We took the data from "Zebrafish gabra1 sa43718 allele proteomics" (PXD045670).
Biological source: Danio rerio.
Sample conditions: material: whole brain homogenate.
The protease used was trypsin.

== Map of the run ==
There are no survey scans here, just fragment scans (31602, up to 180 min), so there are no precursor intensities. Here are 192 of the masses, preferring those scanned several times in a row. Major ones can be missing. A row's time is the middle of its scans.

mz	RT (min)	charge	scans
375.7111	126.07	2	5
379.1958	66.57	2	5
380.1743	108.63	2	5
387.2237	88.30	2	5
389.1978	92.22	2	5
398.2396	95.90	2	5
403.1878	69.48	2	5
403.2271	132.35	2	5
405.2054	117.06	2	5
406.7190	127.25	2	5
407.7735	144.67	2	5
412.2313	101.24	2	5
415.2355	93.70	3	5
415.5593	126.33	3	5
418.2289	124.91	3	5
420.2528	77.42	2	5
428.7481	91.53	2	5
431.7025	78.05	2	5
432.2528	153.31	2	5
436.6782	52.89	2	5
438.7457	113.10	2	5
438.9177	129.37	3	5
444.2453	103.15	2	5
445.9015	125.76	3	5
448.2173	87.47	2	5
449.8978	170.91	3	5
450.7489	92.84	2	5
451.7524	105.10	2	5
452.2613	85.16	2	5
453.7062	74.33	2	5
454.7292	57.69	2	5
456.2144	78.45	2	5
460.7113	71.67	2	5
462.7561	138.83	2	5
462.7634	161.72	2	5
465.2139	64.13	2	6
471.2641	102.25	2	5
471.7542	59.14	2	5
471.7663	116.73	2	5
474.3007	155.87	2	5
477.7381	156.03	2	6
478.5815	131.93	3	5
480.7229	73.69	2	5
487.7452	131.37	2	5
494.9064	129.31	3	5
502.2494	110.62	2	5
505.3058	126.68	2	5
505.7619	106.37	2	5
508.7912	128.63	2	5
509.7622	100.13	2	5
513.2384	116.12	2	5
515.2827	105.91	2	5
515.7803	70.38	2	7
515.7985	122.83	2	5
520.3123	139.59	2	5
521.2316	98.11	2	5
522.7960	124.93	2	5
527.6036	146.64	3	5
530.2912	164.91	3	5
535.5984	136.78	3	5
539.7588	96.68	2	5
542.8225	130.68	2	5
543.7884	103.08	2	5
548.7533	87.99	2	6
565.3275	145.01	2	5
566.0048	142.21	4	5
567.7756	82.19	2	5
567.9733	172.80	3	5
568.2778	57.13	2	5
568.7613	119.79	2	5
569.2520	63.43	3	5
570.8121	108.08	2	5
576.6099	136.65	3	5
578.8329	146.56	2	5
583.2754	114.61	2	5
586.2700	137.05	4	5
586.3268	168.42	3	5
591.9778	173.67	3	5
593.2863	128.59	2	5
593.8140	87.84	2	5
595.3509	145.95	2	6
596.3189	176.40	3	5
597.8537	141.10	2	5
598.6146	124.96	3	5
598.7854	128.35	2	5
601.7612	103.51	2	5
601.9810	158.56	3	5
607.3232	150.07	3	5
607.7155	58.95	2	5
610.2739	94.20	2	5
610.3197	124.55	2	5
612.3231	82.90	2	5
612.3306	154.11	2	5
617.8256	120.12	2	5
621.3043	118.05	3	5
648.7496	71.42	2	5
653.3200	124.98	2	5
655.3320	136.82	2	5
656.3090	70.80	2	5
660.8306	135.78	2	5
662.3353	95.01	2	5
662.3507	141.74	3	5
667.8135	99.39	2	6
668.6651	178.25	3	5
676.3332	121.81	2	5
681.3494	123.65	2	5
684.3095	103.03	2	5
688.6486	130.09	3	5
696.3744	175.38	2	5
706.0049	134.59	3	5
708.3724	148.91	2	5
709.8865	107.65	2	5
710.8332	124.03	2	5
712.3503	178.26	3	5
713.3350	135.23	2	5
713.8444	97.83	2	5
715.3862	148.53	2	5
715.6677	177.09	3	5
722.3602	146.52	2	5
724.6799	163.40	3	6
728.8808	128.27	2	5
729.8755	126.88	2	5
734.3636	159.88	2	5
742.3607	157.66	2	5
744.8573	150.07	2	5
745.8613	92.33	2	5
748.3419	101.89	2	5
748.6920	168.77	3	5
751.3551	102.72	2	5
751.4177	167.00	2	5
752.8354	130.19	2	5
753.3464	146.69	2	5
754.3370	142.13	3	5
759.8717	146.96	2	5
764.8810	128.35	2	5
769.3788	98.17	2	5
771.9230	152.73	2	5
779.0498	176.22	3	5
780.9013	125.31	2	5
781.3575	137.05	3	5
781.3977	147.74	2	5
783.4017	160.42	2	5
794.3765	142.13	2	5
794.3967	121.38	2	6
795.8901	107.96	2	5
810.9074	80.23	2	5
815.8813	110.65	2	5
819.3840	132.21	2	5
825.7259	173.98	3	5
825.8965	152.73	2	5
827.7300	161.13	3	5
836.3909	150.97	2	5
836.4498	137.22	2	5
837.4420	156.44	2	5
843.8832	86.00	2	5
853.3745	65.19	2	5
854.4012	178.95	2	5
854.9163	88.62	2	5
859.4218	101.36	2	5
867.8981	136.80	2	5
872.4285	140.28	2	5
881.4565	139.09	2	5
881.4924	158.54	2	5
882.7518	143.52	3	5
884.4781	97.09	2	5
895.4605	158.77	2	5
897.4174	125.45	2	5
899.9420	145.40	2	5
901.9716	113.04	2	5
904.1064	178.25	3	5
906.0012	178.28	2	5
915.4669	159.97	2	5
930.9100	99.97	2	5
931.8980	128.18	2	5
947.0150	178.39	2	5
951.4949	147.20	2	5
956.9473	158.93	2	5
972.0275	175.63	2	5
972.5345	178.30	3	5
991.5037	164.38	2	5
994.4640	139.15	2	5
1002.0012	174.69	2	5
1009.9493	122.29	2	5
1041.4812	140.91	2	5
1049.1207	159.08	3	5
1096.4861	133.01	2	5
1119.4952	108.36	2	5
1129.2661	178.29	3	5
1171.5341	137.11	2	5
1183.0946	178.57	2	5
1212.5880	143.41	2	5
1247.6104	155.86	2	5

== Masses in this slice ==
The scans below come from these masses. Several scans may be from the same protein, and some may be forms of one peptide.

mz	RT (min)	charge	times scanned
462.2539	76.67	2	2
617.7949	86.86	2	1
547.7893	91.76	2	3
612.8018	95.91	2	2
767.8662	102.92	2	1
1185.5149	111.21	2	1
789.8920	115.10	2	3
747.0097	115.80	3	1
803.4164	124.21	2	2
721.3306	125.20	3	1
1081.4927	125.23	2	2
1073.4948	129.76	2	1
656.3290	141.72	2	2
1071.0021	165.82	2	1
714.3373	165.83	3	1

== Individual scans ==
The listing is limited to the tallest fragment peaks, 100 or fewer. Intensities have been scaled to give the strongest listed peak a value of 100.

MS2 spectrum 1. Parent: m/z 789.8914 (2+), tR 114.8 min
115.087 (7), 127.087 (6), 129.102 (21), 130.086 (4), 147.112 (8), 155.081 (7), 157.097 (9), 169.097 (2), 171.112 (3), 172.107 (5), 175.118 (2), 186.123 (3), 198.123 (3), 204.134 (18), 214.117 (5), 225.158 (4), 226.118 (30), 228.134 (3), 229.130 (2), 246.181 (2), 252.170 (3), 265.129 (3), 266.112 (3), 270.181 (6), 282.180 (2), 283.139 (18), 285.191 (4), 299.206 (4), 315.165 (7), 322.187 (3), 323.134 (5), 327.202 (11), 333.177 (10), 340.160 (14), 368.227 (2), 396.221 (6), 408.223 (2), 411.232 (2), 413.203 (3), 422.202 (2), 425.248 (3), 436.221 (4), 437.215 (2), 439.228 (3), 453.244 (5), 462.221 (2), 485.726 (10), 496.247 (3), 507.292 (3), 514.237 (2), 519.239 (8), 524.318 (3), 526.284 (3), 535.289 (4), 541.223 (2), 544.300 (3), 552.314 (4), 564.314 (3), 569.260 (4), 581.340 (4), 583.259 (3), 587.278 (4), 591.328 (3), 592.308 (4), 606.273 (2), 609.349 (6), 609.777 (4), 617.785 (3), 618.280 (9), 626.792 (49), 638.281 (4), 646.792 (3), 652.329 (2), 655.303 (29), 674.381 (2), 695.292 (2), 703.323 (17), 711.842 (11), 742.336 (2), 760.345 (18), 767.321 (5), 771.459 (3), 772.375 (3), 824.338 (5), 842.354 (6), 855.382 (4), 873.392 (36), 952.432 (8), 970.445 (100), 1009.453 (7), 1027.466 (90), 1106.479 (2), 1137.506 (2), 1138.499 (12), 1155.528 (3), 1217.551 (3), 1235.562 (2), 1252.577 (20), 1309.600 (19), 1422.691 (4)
Possible peptides:
1. GVLGPQGPP(+15.99)GPSGEEGK (90%)
Source protein: Collagen type II, alpha 1 (col2a1a, Q2LDA1)
Matched peaks:
int(GP-CO): 127.087
a2: 129.102
y1-NH3: 130.086
y1: 147.112
int(GP): 155.081
b2: 157.097
int(LG): 171.112
y2-H2O: 186.123
int(PQ-CO): 198.123
y2: 204.134
int(PQ): 226.118
b3-H2O: 252.170
b3: 270.181
int(GPQ): 283.139
a4: 299.206
y3-H2O: 315.165
b4: 327.202
y3: 333.177
int(GPQG): 340.160
int(LGPQ): 396.221
y4: 462.221
y10^2+: 485.726
y11^2+: 514.237
y5: 519.239
a6: 524.318
b6-NH3: 535.289
int(P(+15.99)GPSGE): 541.223
b6: 552.314
y12-H2O^2+: 569.260
b7-H2O: 591.328
b7-NH3: 592.308
y6: 606.273
y13-H2O^2+: 617.785
y13-NH3^2+: 618.280
y13^2+: 626.792
y14-NH3^2+: 646.792
y14^2+: 655.303
y7: 703.323
y15^2+: 711.842
y8-H2O: 742.336
y8: 760.345
y9-H2O: 855.382
y9: 873.392
y10-H2O: 952.432
y10: 970.445
y11-H2O: 1009.453
y11: 1027.466
y12-H2O: 1137.506
y12-NH3: 1138.499
y12: 1155.528
y13-NH3: 1235.562
y13: 1252.577
y14: 1309.600
y15: 1422.691

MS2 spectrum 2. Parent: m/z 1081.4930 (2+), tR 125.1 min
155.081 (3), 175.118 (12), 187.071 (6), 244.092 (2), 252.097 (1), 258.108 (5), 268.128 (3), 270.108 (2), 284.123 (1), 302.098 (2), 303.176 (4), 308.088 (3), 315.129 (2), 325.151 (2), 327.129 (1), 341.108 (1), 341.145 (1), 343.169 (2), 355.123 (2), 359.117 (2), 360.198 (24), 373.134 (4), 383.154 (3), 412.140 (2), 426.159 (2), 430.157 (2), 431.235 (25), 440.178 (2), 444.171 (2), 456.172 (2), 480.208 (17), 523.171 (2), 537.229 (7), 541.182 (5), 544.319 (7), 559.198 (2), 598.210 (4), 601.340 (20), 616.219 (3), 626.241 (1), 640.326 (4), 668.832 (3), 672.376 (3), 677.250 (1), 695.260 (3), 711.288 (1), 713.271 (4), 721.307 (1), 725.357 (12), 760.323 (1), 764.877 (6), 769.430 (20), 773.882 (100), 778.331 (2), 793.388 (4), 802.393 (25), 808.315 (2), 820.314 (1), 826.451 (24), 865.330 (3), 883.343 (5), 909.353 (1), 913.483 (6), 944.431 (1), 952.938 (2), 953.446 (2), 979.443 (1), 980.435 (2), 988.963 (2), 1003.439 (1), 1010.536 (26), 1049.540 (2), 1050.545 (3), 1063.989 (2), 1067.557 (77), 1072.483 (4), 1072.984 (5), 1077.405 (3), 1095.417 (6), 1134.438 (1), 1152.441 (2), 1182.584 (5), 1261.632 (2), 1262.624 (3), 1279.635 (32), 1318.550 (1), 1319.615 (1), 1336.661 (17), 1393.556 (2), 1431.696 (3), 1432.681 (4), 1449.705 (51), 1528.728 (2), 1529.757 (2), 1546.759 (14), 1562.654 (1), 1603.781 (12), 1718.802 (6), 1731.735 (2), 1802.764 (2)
Possible peptides:
1. GEAGEDGPP(+15.99)GPDGPSGPAGLAGQR (90%)
Source protein: Collagen type II, alpha 1 (col2a1a, Q2LDA1)
Matched peaks:
int(GP): 155.081
y1: 175.118
b2: 187.071
b3: 258.108
int(GPP(+15.99)): 268.128
int(DGP): 270.108
int(GED): 302.098
y2: 303.176
b4: 315.129
int(GPP(+15.99)G): 325.151
int(GPDG): 327.129
y3-NH3: 343.169
int(GEDG): 359.117
y3: 360.198
int(AGED): 373.134
int(DGPP(+15.99)): 383.154
b5-H2O: 426.159
y4: 431.235
int(P(+15.99)GPDG): 440.178
b5: 444.171
int(PP(+15.99)GPD): 480.208
int(PP(+15.99)GPDG): 537.229
b6-H2O: 541.182
y5: 544.319
b6: 559.198
b7-H2O: 598.210
y6: 601.340
b7: 616.219
y14^2+: 640.326
y15^2+: 668.832
y7: 672.376
b8-H2O: 695.260
b8: 713.271
y16^2+: 725.357
y17-H2O^2+: 764.877
y8: 769.430
y17^2+: 773.882
y18-H2O^2+: 793.388
y18^2+: 802.393
b9-H2O: 808.315
y9: 826.451
b10-H2O: 865.330
b10: 883.343
y10: 913.483
y21-NH3^2+: 944.431
y21^2+: 952.938
y21^2+ isotope: 953.446
y22-H2O^2+: 979.443
y11: 1010.536
y12-H2O: 1049.540
y12: 1067.557
parent-H2O^2+: 1072.483
parent-NH3^2+: 1072.984
b12-H2O: 1077.405
b12: 1095.417
b13-H2O: 1134.438
b13: 1152.441
y13: 1182.584
y14-H2O: 1261.632
y14: 1279.635
y15: 1336.661
b16: 1393.556
y16-H2O: 1431.696
y16-NH3: 1432.681
y16: 1449.705
y17: 1546.759
y18: 1603.781
y19: 1718.802
b20: 1731.735
b21: 1802.764

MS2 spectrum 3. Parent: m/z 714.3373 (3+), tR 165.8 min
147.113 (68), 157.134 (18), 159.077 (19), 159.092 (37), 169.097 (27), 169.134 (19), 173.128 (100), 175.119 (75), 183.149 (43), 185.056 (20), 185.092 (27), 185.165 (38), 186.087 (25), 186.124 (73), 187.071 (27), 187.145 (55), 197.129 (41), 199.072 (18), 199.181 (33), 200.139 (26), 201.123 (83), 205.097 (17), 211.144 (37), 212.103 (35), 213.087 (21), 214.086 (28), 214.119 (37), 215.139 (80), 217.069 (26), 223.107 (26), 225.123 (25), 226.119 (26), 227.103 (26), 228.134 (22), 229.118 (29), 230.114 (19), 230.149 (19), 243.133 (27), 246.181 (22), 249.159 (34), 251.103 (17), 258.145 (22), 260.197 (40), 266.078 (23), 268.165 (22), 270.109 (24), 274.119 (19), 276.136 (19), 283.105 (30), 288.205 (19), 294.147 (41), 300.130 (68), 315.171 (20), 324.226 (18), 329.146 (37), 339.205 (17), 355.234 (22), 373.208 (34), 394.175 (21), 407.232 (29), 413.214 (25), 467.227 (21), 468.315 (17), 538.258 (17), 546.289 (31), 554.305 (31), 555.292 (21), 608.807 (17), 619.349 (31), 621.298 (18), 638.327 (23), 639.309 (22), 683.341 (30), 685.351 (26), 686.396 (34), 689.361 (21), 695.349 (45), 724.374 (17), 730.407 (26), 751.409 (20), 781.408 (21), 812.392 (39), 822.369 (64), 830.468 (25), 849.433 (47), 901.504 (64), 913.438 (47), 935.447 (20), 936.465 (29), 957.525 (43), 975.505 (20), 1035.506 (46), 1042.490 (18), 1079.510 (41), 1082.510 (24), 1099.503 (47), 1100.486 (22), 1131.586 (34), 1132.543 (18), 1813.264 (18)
Possible peptides:
1. NGQLAATIDSAGETEEFLM(+15.99)K (99%)
Source protein: Fascin (fscn1a, Q08C47)
Matched peaks:
y1: 147.113
y2-CH4SO: 230.149
y2-H2O: 276.136
b3-NH3: 283.105
y2: 294.147
b3: 300.130
y3: 407.232
b4: 413.214
b5-NH3: 467.227
b6-NH3: 538.258
y4: 554.305
b6: 555.292
y5-CH4SO: 619.349
b7-H2O: 638.327
b7-NH3: 639.309
y5: 683.341
b8-H2O: 751.409
y6: 812.392
y7-CH4SO: 849.433
y7: 913.438
y9-CH4SO: 1035.506
y8: 1042.490
b12-NH3: 1082.510
y9: 1099.503

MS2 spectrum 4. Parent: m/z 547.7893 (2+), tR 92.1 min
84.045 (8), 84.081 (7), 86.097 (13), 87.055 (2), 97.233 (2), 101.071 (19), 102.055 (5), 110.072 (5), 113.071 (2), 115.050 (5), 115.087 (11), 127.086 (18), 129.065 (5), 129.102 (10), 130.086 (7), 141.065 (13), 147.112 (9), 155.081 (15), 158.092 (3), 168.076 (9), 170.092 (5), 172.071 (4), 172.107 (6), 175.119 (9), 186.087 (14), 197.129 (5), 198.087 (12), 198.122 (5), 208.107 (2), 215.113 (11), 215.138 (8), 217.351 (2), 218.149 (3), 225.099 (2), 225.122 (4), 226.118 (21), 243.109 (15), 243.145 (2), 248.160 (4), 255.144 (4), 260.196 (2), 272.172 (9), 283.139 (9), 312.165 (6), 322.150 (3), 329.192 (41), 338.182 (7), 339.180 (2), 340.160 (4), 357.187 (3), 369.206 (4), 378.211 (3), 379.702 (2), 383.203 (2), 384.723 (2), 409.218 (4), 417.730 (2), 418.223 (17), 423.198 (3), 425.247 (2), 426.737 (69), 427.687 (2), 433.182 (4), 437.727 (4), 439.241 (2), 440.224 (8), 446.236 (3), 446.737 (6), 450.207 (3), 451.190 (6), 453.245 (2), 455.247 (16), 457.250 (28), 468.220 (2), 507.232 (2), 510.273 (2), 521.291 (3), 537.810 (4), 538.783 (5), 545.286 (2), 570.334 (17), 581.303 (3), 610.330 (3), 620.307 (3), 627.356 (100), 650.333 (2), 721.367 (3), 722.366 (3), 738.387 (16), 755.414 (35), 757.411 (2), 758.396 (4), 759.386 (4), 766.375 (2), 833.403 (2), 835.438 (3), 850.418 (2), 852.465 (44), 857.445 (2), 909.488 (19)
Possible peptides:
1. GGAGPQGLQGPR (99%)
Source protein: Collagen type II, alpha 1 (col2a1a, Q2LDA1)
Matched peaks:
immonium Q-NH3: 84.045
immonium L/I: 86.097
a2: 87.055
immonium Q: 101.071
b2: 115.050
int(GP-CO): 127.086
int(GA): 129.065
int(GP): 155.081
a3: 158.092
b3-H2O: 168.076
y1: 175.119
b3: 186.087
int(PQ-CO): 198.122
a4: 215.113
b4-H2O: 225.099
int(PQ): 226.118
b4: 243.109
y2-NH3: 255.144
y2: 272.172
int(GPQ): 283.139
y3-NH3: 312.165
b5-H2O: 322.150
y3: 329.192
b5: 340.160
y7^2+: 378.211
y8-NH3^2+: 418.223
y8^2+: 426.737
y4-H2O: 439.241
y4-NH3: 440.224
y9-NH3^2+: 446.737
b6-H2O: 450.207
b6-NH3: 451.190
y9^2+: 455.247
y4: 457.250
b6: 468.220
b7-H2O: 507.232
parent-H2O^2+: 538.783
y5: 570.334
int(PQGLQG): 581.303
y6-NH3: 610.330
y6: 627.356
y7-NH3: 738.387
y7: 755.414
b9: 766.375
y8-NH3: 835.438
y8: 852.465
y9: 909.488

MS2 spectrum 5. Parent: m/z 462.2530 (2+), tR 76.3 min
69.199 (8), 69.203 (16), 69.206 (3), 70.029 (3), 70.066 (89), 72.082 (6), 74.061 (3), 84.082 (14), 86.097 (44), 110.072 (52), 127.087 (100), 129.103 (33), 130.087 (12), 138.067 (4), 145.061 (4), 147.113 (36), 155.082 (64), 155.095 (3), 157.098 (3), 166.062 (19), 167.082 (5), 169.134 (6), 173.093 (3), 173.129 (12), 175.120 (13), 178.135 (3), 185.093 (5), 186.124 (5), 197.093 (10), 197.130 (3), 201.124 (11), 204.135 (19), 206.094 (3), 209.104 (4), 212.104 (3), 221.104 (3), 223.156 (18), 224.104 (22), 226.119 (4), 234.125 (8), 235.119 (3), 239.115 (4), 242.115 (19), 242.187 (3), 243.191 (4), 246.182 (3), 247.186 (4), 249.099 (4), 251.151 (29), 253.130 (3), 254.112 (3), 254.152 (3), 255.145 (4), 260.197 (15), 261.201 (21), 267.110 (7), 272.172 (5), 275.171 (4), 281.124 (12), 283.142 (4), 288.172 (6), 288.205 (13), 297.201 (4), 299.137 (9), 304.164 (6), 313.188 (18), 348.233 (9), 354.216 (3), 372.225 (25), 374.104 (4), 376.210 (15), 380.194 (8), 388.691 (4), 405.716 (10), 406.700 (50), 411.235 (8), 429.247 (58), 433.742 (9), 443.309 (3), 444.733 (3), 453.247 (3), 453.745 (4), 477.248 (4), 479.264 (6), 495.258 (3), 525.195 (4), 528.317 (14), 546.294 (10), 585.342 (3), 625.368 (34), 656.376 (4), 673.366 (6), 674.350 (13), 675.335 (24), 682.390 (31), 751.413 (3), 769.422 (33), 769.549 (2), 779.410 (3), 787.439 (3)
Possible peptides:
1. GPSGPVGPAGK (99%)
Source protein: Collagen type II, alpha 1 (col2a1a, Q2LDA1)
Matched peaks:
immonium P: 70.066
immonium V: 72.082
immonium K-NH3: 84.082
a2: 127.087
y1-H2O: 129.103
y1-NH3: 130.087
int(SG): 145.061
y1: 147.113
b2: 155.082
int(VG): 157.098
int(PS-H2O): 167.082
int(PV-CO): 169.134
int(PS): 185.093
y2-H2O: 186.124
int(PV): 197.130
y2: 204.135
b3-H2O: 224.104
int(GPA): 226.119
b3: 242.115
int(GPV): 254.152
y3: 275.171
b4-H2O: 281.124
int(GPAG): 283.142
b4: 299.137
y7^2+: 313.188
y4-H2O: 354.216
y4: 372.225
y9-H2O^2+: 376.210
y5: 429.247
y10^2+: 433.742
parent-H2O^2+: 453.247
b6-H2O: 477.248
int(PVGPAG): 479.264
b6: 495.258
y6: 528.317
y7: 625.368
y8: 682.390
y9-H2O: 751.413
y9: 769.422

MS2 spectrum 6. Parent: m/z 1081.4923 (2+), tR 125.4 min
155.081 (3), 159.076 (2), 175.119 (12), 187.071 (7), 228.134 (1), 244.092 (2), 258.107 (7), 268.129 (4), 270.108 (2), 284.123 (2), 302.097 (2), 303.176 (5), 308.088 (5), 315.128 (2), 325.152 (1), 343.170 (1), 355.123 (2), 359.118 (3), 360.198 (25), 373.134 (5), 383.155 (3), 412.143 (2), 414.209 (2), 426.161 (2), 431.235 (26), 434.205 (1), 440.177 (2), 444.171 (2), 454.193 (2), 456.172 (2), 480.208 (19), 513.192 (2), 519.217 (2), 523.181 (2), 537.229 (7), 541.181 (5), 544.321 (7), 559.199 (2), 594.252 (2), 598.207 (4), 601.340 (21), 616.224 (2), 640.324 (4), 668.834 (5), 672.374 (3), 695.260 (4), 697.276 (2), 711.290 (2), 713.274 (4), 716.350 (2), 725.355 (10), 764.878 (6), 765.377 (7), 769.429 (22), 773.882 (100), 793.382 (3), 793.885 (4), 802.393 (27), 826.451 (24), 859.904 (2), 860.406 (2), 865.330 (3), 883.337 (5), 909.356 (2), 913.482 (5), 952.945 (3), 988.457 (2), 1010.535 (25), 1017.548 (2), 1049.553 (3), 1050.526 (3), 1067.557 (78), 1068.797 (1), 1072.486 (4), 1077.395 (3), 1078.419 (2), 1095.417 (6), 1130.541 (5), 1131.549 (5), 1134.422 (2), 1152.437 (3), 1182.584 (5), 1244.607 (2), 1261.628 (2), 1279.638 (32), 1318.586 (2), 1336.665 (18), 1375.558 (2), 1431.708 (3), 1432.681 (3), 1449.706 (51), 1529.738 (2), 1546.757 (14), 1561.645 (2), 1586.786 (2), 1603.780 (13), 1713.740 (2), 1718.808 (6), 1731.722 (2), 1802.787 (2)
Same precursor as scan 2 and at about the same time. Recurring here: scan 2's y16, y16^2+, y17, y17^2+, y18, y18^2+, y19 and y21^2+.
Possible peptides:
1. GEAGEDGPP(+15.99)GPDGPSGPAGLAGQR (90%)
Source protein: Collagen type II, alpha 1 (col2a1a, Q2LDA1)
Matched peaks:
int(GP): 155.081
a2: 159.076
y1: 175.119
b2: 187.071
b3: 258.107
int(GPP(+15.99)): 268.129
int(DGP): 270.108
int(GED): 302.097
y2: 303.176
b4: 315.128
int(GPP(+15.99)G): 325.152
y3-NH3: 343.170
int(GEDG): 359.118
y3: 360.198
int(AGED): 373.134
int(DGPP(+15.99)): 383.155
y4-NH3: 414.209
b5-H2O: 426.161
y4: 431.235
int(P(+15.99)GPDG): 440.177
b5: 444.171
int(PDGPS): 454.193
int(PP(+15.99)GPD): 480.208
int(PP(+15.99)GPDG): 537.229
y5: 544.321
b6: 559.199
b7-H2O: 598.207
y6: 601.340
b7: 616.224
y14^2+: 640.324
y15^2+: 668.834
y7: 672.374
b8-H2O: 695.260
b8: 713.274
y16-H2O^2+: 716.350
y16^2+: 725.355
y17-H2O^2+: 764.878
y17-H2O^2+ isotope: 765.377
y8: 769.429
y17^2+: 773.882
y18-H2O^2+: 793.382
y18-NH3^2+: 793.885
y18^2+: 802.393
y9: 826.451
y19^2+: 859.904
y19^2+ isotope: 860.406
b10-H2O: 865.330
b10: 883.337
y10: 913.482
y21^2+: 952.945
y22^2+: 988.457
y11: 1010.535
y12-H2O: 1049.553
y12-NH3: 1050.526
y12: 1067.557
parent-H2O^2+: 1072.486
b12: 1095.417
b13-H2O: 1134.422
b13: 1152.437
y13: 1182.584
y14-H2O: 1261.628
y14: 1279.638
y15: 1336.665
y16-H2O: 1431.708
y16-NH3: 1432.681
y16: 1449.706
y17-NH3: 1529.738
y17: 1546.757
b18: 1561.645
y18: 1603.780
b20-H2O: 1713.740
y19: 1718.808
b21: 1802.787

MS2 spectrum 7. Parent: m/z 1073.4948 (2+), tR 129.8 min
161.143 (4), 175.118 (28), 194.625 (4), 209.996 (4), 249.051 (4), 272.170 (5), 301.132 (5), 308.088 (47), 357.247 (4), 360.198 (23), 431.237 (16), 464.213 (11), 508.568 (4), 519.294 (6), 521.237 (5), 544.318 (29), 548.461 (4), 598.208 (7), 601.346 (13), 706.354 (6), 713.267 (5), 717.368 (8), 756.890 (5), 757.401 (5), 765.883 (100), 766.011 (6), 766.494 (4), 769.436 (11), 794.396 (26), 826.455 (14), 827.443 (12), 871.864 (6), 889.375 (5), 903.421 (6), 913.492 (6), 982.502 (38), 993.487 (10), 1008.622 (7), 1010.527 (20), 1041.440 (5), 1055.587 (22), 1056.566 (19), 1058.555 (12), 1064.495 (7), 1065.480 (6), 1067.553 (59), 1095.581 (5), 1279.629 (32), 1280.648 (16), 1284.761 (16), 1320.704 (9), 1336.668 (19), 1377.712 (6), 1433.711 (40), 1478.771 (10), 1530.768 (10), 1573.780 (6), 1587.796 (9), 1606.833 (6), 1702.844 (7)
Compared with scan 6, the neutral mass is about 15.99 Da lighter. Recurring here: that scan's y6, y8, y9, y10, y11, y12, y14 and y15. Moved by the same mass, divided by the ion's charge: that scan's y16 to 1433.711, y16^2+ to 717.368, y17 to 1530.768, y17^2+ to 765.883, y18 to 1587.796.
Possible peptides:
1. GEAGEDGPPGPDGPSGPAGLAGQR (99%)
Source protein: Collagen type II, alpha 1 (col2a1a, Q2LDA1)
Matched peaks:
y1: 175.118
y3: 360.198
y4: 431.237
int(PPGPD): 464.213
int(PPGPDG): 521.237
y5: 544.318
b7-H2O: 598.208
y6: 601.346
b8: 713.267
y16^2+: 717.368
y17-H2O^2+: 756.890
y17^2+: 765.883
y8: 769.436
y18^2+: 794.396
y9: 826.455
y10: 913.492
y11: 1010.527
parent-H2O^2+: 1064.495
y12: 1067.553
y14: 1279.629
y15: 1336.668
y16: 1433.711
y17: 1530.768
y18: 1587.796
y19: 1702.844

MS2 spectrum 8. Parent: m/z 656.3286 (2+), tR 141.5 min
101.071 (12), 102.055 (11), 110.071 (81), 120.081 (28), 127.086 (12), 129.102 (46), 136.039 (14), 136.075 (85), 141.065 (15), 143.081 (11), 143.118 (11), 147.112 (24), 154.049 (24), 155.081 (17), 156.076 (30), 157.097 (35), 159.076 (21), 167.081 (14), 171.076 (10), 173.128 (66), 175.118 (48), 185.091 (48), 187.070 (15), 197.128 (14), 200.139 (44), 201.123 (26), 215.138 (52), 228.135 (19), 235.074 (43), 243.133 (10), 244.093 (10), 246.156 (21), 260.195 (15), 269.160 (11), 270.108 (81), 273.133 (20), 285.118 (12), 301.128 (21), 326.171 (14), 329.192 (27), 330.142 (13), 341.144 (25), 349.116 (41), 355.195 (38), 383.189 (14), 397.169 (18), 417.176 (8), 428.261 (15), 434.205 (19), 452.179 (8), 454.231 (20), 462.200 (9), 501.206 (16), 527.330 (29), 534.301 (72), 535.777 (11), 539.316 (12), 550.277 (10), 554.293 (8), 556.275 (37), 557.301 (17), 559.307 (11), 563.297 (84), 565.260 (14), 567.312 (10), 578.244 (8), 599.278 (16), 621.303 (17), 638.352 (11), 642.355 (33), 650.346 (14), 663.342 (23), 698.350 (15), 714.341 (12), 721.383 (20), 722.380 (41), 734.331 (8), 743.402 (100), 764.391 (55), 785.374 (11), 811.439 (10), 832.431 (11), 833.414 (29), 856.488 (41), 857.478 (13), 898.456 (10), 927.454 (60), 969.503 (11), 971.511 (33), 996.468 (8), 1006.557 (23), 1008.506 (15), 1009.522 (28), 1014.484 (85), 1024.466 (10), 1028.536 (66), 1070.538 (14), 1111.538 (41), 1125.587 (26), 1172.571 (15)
Possible peptides:
1. GEPGDITDVVGPR (99%)
Source protein: Collagen type II, alpha 1 (col2a1a, Q2LDA1)
Matched peaks:
immonium E: 102.055
a2: 159.076
y1: 175.118
b2: 187.070
int(PGD): 270.108
y3: 329.192
b4: 341.144
int(PGDI): 383.189
y4: 428.261
y5: 527.330
y11-H2O^2+: 554.293
y11^2+: 563.297
y6: 642.355
y7: 743.402
y8: 856.488
y9: 971.511
y10: 1028.536
y11: 1125.587

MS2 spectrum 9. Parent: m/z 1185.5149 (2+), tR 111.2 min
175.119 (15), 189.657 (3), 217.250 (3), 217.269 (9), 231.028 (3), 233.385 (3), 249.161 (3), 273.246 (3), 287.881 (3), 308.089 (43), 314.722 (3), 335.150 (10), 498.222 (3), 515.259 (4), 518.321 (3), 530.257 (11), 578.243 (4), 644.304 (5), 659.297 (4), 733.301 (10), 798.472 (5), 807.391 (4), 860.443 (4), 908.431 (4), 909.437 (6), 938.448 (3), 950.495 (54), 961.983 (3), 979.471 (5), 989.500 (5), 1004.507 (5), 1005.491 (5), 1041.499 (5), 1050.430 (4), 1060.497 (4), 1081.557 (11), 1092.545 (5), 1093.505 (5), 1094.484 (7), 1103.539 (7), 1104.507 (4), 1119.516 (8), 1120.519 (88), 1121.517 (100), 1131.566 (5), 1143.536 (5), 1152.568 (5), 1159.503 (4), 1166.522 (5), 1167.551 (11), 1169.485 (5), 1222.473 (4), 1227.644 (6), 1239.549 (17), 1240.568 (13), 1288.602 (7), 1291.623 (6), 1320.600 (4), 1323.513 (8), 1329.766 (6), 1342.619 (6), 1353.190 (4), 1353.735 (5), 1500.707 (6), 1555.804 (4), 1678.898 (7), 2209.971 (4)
Possible peptides:
1. YIAADKDGNVTGDSETPGEDC(+57.02)R (90%)
Source protein: Fascin (fscn1a, Q08C47)
Matched peaks:
y1: 175.119
a2: 249.161
y2: 335.150
y6: 733.301
y9: 1050.430
y11: 1222.473
b13: 1320.600
y12: 1323.513

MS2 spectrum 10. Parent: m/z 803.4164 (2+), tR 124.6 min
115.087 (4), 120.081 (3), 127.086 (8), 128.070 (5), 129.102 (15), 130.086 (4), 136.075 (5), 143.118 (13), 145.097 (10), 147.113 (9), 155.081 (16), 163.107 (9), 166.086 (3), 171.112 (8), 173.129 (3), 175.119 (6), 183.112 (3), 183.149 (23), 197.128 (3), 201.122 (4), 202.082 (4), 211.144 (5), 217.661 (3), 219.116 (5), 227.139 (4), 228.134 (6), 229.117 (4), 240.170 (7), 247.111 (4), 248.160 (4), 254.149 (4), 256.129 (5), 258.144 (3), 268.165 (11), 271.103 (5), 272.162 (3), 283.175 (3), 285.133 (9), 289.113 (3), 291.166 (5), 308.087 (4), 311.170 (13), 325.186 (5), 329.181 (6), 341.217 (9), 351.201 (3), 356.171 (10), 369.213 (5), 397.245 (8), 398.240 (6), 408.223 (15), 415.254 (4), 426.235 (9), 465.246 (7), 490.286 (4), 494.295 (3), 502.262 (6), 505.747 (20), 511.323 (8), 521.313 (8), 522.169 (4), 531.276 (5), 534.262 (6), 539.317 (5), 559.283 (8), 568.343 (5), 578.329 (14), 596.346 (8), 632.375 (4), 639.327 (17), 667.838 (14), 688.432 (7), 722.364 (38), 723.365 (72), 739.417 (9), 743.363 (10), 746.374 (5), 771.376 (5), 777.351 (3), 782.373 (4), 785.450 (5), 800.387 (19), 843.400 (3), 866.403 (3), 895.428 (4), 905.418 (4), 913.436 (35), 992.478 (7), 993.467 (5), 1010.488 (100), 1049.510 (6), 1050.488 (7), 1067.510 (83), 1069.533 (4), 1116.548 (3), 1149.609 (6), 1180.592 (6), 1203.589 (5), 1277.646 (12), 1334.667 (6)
Possible peptides:
1. GLTGPIGPP(+15.99)GPSGP(+15.99)NGAK (75%)
Source protein: Collagen type II, alpha 1 (col2a1a, Q2LDA1), if the peptide is right
Matched peaks:
int(GP-CO): 127.086
y1-H2O: 129.102
y1-NH3: 130.086
a2: 143.118
y1: 147.113
int(GP): 155.081
b2: 171.112
int(PI-CO): 183.149
y2-NH3: 201.122
int(PI): 211.144
b3-H2O: 254.149
int(TGP): 256.129
y3-NH3: 258.144
int(GPI): 268.165
b3: 272.162
b4-H2O: 311.170
int(GPIG): 325.186
b4: 329.181
int(LTGP): 369.213
a5: 398.240
b5-H2O: 408.223
b5: 426.235
y5: 502.262
y11^2+: 505.747
a6: 511.323
b6-H2O: 521.313
y12^2+: 534.262
b6: 539.317
y6: 559.283
b7-H2O: 578.329
y14^2+: 639.327
y15^2+: 667.838
y8: 743.363
y9-H2O: 782.373
y9: 800.387
y10-H2O: 895.428
y10: 913.436
y11-H2O: 992.478
y11-NH3: 993.467
y11: 1010.488
y12-NH3: 1050.488
y12: 1067.510
y13: 1180.592
y14: 1277.646
y15: 1334.667

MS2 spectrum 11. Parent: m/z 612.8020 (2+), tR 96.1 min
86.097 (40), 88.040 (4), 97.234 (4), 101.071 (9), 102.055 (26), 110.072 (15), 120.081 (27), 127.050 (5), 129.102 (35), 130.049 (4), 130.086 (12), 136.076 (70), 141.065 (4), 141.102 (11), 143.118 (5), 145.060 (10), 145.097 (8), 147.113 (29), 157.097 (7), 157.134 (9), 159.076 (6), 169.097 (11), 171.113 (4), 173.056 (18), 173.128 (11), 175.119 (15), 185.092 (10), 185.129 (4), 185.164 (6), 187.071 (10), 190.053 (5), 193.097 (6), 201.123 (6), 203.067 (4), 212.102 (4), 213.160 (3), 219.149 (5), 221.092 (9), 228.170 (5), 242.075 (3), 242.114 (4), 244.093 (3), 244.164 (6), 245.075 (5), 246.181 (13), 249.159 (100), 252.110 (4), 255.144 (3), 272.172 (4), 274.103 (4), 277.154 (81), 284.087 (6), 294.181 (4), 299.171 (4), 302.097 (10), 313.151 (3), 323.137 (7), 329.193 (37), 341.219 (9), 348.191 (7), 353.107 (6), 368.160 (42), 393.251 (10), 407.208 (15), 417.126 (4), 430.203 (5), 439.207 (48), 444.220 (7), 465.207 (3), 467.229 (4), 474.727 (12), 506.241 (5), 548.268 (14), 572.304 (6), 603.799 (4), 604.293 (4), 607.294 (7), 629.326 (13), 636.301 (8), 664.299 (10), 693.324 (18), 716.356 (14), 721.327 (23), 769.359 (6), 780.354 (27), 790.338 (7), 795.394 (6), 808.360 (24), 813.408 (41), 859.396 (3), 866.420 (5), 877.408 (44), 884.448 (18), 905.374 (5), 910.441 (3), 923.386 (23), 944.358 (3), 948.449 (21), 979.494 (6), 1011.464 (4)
Possible peptides:
1. YLAPSGPSGTM(+15.99)K (99%)
Source protein: Fascin (fscn1a, Q08C47)
Matched peaks:
immonium L/I: 86.097
int(SG-H2O): 127.050
y1-H2O: 129.102
y1-NH3: 130.086
immonium Y: 136.076
int(GT-H2O): 141.065
int(AP-CO): 141.102
int(SG): 145.060
y1: 147.113
int(PS-CO): 157.097
int(LA-CO): 157.134
int(GT): 159.076
int(AP): 169.097
int(PS): 185.092
int(LA): 185.129
int(PSG): 242.114
a2: 249.159
b2: 277.154
int(APSG): 313.151
b3: 348.191
y9-CH4SO^2+: 407.208
y9-H2O^2+: 430.203
y9^2+: 439.207
y10^2+: 474.727
y6-CH4SO: 572.304
parent-H2O^2+: 603.799
y7-CH4SO: 629.326
y6: 636.301
y7: 693.324
y8-CH4SO: 716.356
y8: 780.354
y9-CH4SO: 813.408
y9-H2O: 859.396
y9: 877.408
y10-CH4SO: 884.448
y10: 948.449
Probable second peptide in the scan: DGEDSGGYDGPR, charge 2, m/z 612.74; its peaks: b2 173.056, y1 175.119, y2 272.172, b3 302.097, y3 329.193, b4 417.126, y4 444.220, y7 721.327, y8 808.360, y9 923.386

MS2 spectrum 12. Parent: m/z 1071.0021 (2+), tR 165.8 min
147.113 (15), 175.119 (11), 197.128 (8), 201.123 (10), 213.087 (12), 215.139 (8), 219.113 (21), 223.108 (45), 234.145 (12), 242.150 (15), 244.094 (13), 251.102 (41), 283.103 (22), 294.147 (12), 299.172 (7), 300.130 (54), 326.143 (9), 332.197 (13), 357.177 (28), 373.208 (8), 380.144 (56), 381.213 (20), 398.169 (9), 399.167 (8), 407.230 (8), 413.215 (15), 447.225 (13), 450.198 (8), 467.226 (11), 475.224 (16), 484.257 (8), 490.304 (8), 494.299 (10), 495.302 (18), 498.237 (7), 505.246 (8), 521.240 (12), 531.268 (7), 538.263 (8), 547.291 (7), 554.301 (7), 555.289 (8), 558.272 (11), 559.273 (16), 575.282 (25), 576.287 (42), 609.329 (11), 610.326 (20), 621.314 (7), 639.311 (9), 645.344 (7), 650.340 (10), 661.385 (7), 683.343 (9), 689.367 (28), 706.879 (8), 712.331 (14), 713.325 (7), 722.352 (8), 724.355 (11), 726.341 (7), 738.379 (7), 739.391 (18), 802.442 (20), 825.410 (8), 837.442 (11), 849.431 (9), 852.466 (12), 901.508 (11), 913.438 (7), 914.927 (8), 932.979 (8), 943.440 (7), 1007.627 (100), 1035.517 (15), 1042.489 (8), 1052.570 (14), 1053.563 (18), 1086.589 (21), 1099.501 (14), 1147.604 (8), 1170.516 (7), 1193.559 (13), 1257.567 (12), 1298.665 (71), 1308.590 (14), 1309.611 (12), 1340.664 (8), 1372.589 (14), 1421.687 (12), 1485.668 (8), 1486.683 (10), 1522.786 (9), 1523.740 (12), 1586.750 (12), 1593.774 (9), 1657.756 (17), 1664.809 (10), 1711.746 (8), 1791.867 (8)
The same neutral mass as scan 3, at another charge and at about the same time. Recurring here: that scan's y1, y2, y3, y4, y5, y7, y8 and y9.
Possible peptides:
1. NGQLAATIDSAGETEEFLM(+15.99)K (90%)
Source protein: Fascin (fscn1a, Q08C47)
Matched peaks:
y1: 147.113
b3-NH3: 283.103
y2: 294.147
b3: 300.130
y3: 407.230
b4: 413.215
b5-NH3: 467.226
b5: 484.257
y4-CH4SO: 490.304
b6-NH3: 538.263
y4: 554.301
b6: 555.289
b7-NH3: 639.311
y5: 683.343
y7-CH4SO: 849.431
y7: 913.438
y8: 1042.489
y9: 1099.501
y10: 1170.516
y11: 1257.567
y12-CH4SO: 1308.590
y12: 1372.589
y13-CH4SO: 1421.687
y13: 1485.668
y13 isotope: 1486.683
y14: 1586.750
y15-CH4SO: 1593.774
y15: 1657.756
y16-CH4SO: 1664.809
y16-NH3: 1711.746

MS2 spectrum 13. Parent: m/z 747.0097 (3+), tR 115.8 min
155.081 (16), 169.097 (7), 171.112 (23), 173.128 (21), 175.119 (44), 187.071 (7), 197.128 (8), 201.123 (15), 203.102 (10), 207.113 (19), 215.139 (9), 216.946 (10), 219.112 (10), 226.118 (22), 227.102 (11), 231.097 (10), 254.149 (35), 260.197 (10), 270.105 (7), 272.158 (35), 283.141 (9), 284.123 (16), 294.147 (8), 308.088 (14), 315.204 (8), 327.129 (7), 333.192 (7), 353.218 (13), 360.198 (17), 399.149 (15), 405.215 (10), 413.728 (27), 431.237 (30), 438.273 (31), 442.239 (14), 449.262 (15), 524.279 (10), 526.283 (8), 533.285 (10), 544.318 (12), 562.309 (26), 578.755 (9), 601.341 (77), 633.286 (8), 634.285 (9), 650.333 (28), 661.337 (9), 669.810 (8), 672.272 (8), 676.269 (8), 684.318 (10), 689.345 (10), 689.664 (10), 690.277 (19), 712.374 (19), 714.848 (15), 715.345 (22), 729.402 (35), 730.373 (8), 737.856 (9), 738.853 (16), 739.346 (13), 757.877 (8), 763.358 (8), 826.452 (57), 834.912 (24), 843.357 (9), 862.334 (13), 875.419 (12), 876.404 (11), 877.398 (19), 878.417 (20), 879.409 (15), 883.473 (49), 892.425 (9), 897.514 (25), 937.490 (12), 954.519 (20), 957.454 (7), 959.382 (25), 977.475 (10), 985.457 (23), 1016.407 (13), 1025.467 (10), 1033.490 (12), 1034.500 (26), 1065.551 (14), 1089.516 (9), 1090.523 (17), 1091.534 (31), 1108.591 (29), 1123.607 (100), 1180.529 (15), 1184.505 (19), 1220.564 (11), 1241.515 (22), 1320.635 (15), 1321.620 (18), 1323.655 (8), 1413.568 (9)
Possible peptides:
1. GDPGEDGPHGPDGPAGPQGLAGQR (98%)
Source protein: a variant or close relative of Collagen type II, alpha 1 (col2a1a, Q2LDA1)
Matched peaks:
y1: 175.119
int(GPA): 226.118
b3: 270.105
int(GPQ): 283.141
int(PGE): 284.123
b4: 327.129
y3: 360.198
int(DPGE): 399.149
y8-NH3^2+: 405.215
y8^2+: 413.728
y4: 431.237
y9^2+: 442.239
int(PQGLAG): 524.279
y11^2+: 526.283
y5: 544.318
y6: 601.341
y15^2+: 689.345
y7-NH3: 712.374
y7: 729.402
y16^2+: 757.877
y8: 826.452
y18^2+: 834.912
b9: 862.334
y9: 883.473
y19^2+: 892.425
y10-NH3: 937.490
y10: 954.519
y21^2+: 985.457
b11: 1016.407
y22-NH3^2+: 1025.467
y12: 1108.591
b16: 1413.568

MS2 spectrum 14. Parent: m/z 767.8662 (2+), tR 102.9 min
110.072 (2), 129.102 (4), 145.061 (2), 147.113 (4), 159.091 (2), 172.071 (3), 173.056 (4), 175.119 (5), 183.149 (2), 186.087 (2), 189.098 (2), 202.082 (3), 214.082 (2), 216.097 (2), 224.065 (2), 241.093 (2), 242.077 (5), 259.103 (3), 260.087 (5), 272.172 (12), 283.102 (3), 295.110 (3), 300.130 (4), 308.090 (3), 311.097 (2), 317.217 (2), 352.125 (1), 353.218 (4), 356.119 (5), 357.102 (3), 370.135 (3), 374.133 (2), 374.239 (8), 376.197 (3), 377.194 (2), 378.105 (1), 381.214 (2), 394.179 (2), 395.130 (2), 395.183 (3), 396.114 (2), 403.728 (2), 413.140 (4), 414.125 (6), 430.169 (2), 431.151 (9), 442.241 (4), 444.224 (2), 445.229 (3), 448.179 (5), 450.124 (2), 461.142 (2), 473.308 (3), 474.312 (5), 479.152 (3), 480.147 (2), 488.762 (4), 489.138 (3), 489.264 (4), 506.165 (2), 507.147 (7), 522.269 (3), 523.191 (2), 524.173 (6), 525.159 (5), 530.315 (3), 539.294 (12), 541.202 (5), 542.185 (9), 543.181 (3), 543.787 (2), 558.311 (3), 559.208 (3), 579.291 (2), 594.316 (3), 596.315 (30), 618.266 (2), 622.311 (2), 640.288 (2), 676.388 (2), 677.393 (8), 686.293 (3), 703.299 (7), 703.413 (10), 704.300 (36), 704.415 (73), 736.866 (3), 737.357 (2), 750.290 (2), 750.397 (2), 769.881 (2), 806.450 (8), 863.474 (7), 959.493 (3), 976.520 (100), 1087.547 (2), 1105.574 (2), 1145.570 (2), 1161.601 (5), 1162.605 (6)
Possible peptides:
1. DGSNGQP(+15.99)GPIGPP(+15.99)GPR (75%)
Source protein: Collagen type II, alpha 1 (col2a1a, Q2LDA1), if the peptide is right
Matched peaks:
a2: 145.061
int(NG): 172.071
b2: 173.056
y1: 175.119
int(GQ): 186.087
int(SN): 202.082
int(GSN-H2O): 241.093
b3-H2O: 242.077
int(GSN): 259.103
b3: 260.087
y2: 272.172
int(NGQ): 300.130
b4-H2O: 356.119
b4-NH3: 357.102
b4: 374.133
int(P(+15.99)GPI): 381.214
y8^2+: 403.728
b5-H2O: 413.140
b5-NH3: 414.125
b5: 431.151
y4: 442.241
y10^2+: 488.762
y10^2+ isotope: 489.264
y5-NH3: 522.269
y5: 539.294
b6-H2O: 541.202
b6-NH3: 542.185
b6: 559.208
y6-NH3: 579.291
y6: 596.315
y8: 806.450
y9: 863.474
y10-NH3: 959.493
y10: 976.520
y11-NH3: 1087.547
y12: 1161.601
y12 isotope: 1162.605

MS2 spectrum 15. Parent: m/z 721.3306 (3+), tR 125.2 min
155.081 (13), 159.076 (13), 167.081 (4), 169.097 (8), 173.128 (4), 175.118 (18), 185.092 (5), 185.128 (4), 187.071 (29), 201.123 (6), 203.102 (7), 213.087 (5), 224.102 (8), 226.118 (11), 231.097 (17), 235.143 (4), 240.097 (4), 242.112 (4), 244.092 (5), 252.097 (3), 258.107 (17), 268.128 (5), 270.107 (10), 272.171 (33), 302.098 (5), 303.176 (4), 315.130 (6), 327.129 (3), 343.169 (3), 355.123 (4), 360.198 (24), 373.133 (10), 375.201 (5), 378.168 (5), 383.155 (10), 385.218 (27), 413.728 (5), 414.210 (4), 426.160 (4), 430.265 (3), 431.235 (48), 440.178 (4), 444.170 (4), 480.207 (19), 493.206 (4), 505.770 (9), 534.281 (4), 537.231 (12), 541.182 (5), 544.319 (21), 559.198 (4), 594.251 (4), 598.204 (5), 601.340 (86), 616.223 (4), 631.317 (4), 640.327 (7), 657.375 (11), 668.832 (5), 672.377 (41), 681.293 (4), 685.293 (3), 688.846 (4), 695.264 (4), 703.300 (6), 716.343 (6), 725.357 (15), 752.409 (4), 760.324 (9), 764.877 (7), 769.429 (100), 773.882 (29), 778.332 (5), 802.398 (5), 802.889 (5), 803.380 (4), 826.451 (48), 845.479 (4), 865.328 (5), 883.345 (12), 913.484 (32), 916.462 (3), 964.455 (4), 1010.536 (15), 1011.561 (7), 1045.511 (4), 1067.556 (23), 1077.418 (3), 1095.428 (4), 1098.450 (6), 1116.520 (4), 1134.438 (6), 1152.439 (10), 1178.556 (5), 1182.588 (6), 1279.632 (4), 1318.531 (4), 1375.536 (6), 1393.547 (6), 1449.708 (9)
Same neutral mass as scan 6, in a different charge state and at about the same time. Shared peaks include scan 6's y13, y14, y14^2+, y15^2+, y16, y16^2+, y17^2+ and y18^2+.
Possible peptides:
1. GEAGEDGPP(+15.99)GPDGPSGPAGLAGQR (90%)
Source protein: Collagen type II, alpha 1 (col2a1a, Q2LDA1)
Matched peaks:
int(GP): 155.081
a2: 159.076
int(PS-H2O): 167.081
int(PA): 169.097
y1: 175.118
int(PS): 185.092
int(LA): 185.128
b2: 187.071
int(PD): 213.087
int(GPS-H2O): 224.102
int(GPA): 226.118
b3-H2O: 240.097
int(GPS): 242.112
b3: 258.107
int(GPP(+15.99)): 268.128
int(DGP): 270.107
int(GED): 302.098
y2: 303.176
b4: 315.130
int(GPDG): 327.129
y3-NH3: 343.169
y3: 360.198
int(AGED): 373.133
int(DGPP(+15.99)): 383.155
y8^2+: 385.218
y9^2+: 413.728
y4-NH3: 414.210
b5-H2O: 426.160
y4: 431.235
int(P(+15.99)GPDG): 440.178
b5: 444.170
int(PP(+15.99)GPD): 480.207
y11^2+: 505.770
y12^2+: 534.281
int(PP(+15.99)GPDG): 537.231
y5: 544.319
b6: 559.198
b7-H2O: 598.204
y6: 601.340
b7: 616.223
y14-H2O^2+: 631.317
y14^2+: 640.327
y15^2+: 668.832
y7: 672.377
b8-H2O: 695.264
y16^2+: 725.357
y8-NH3: 752.409
y17-H2O^2+: 764.877
y8: 769.429
y17^2+: 773.882
y18^2+: 802.398
y9: 826.451
b10-H2O: 865.328
b10: 883.345
y10: 913.484
y11: 1010.536
y12: 1067.556
b12-H2O: 1077.418
b12: 1095.428
b13-H2O: 1134.438
b13: 1152.439
y13: 1182.588
y14: 1279.632
b16-H2O: 1375.536
b16: 1393.547
y16: 1449.708

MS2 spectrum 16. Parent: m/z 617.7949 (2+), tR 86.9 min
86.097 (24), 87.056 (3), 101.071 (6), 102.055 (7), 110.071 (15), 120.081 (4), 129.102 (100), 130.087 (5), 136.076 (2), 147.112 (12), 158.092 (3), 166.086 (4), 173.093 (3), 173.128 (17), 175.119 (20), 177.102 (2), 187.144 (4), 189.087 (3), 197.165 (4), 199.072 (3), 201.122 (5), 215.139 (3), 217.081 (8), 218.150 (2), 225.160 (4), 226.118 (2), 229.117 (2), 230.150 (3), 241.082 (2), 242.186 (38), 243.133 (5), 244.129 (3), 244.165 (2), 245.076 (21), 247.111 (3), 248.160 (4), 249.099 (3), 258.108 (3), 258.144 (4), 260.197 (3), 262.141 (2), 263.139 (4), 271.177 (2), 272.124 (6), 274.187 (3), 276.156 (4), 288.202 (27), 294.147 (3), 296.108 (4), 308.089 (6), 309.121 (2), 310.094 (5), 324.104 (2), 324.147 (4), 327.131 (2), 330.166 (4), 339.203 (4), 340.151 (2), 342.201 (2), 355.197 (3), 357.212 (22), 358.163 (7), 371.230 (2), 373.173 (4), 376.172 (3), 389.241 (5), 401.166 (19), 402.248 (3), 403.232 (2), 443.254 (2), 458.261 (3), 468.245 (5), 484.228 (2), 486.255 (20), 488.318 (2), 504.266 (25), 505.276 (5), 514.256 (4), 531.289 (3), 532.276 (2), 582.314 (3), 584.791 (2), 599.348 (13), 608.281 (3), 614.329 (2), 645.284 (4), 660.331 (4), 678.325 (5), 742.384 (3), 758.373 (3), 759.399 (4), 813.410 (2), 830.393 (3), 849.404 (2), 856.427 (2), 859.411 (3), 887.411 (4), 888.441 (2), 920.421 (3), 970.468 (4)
Possible peptides:
1. SLNNQM(+15.99)ENIR (99%)
Source protein: a variant or close relative of Collagen type II, alpha 1 (col2a1a, Q2LDA1)
Matched peaks:
immonium L/I: 86.097
immonium N: 87.056
immonium Q: 101.071
immonium E: 102.055
y1-NH3: 158.092
a2: 173.128
y1: 175.119
b2: 201.122
y2-NH3: 271.177
y2: 288.202
y3: 402.248
y4-NH3: 514.256
y4: 531.289
y5: 678.325
y6-CH4SO: 742.384
y7-CH4SO: 856.427
y7: 920.421
y8-CH4SO: 970.468

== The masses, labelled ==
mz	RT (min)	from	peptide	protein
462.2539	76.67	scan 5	GPSGPVGPAGK	col2a1a
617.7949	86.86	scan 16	SLNNQM(+15.99)ENIR	a variant or close relative of col2a1a
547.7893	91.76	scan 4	GGAGPQGLQGPR	col2a1a
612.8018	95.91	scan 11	YLAPSGPSGTM(+15.99)K	fscn1a
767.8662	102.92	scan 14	DGSNGQP(+15.99)GPIGPP(+15.99)GPR (uncertain)	col2a1a, if the peptide is right
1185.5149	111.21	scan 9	YIAADKDGNVTGDSETPGEDC(+57.02)R	fscn1a
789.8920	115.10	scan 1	GVLGPQGPP(+15.99)GPSGEEGK	col2a1a
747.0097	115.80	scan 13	GDPGEDGPHGPDGPAGPQGLAGQR	a variant or close relative of col2a1a
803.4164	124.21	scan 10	GLTGPIGPP(+15.99)GPSGP(+15.99)NGAK (uncertain)	col2a1a, if the peptide is right
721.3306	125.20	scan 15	GEAGEDGPP(+15.99)GPDGPSGPAGLAGQR	col2a1a
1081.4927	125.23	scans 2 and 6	GEAGEDGPP(+15.99)GPDGPSGPAGLAGQR	col2a1a
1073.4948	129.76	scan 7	GEAGEDGPPGPDGPSGPAGLAGQR	col2a1a
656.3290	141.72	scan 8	GEPGDITDVVGPR	col2a1a
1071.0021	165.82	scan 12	NGQLAATIDSAGETEEFLM(+15.99)K	fscn1a
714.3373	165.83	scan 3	NGQLAATIDSAGETEEFLM(+15.99)K	fscn1a

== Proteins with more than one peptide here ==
- Scans 1, 2, 4, 5, 6, 7, 8, 13, 15 and 16: 7 peptides of Collagen type II, alpha 1 (col2a1a, Q2LDA1) or of its close relatives. Scans 10 and 14 may belong here too.
- Scans 3, 9, 11 and 12: 3 peptides of Fascin (fscn1a, Q08C47). These scans cover residues 67-88, 227-238 and 357-376 of its 491 residues.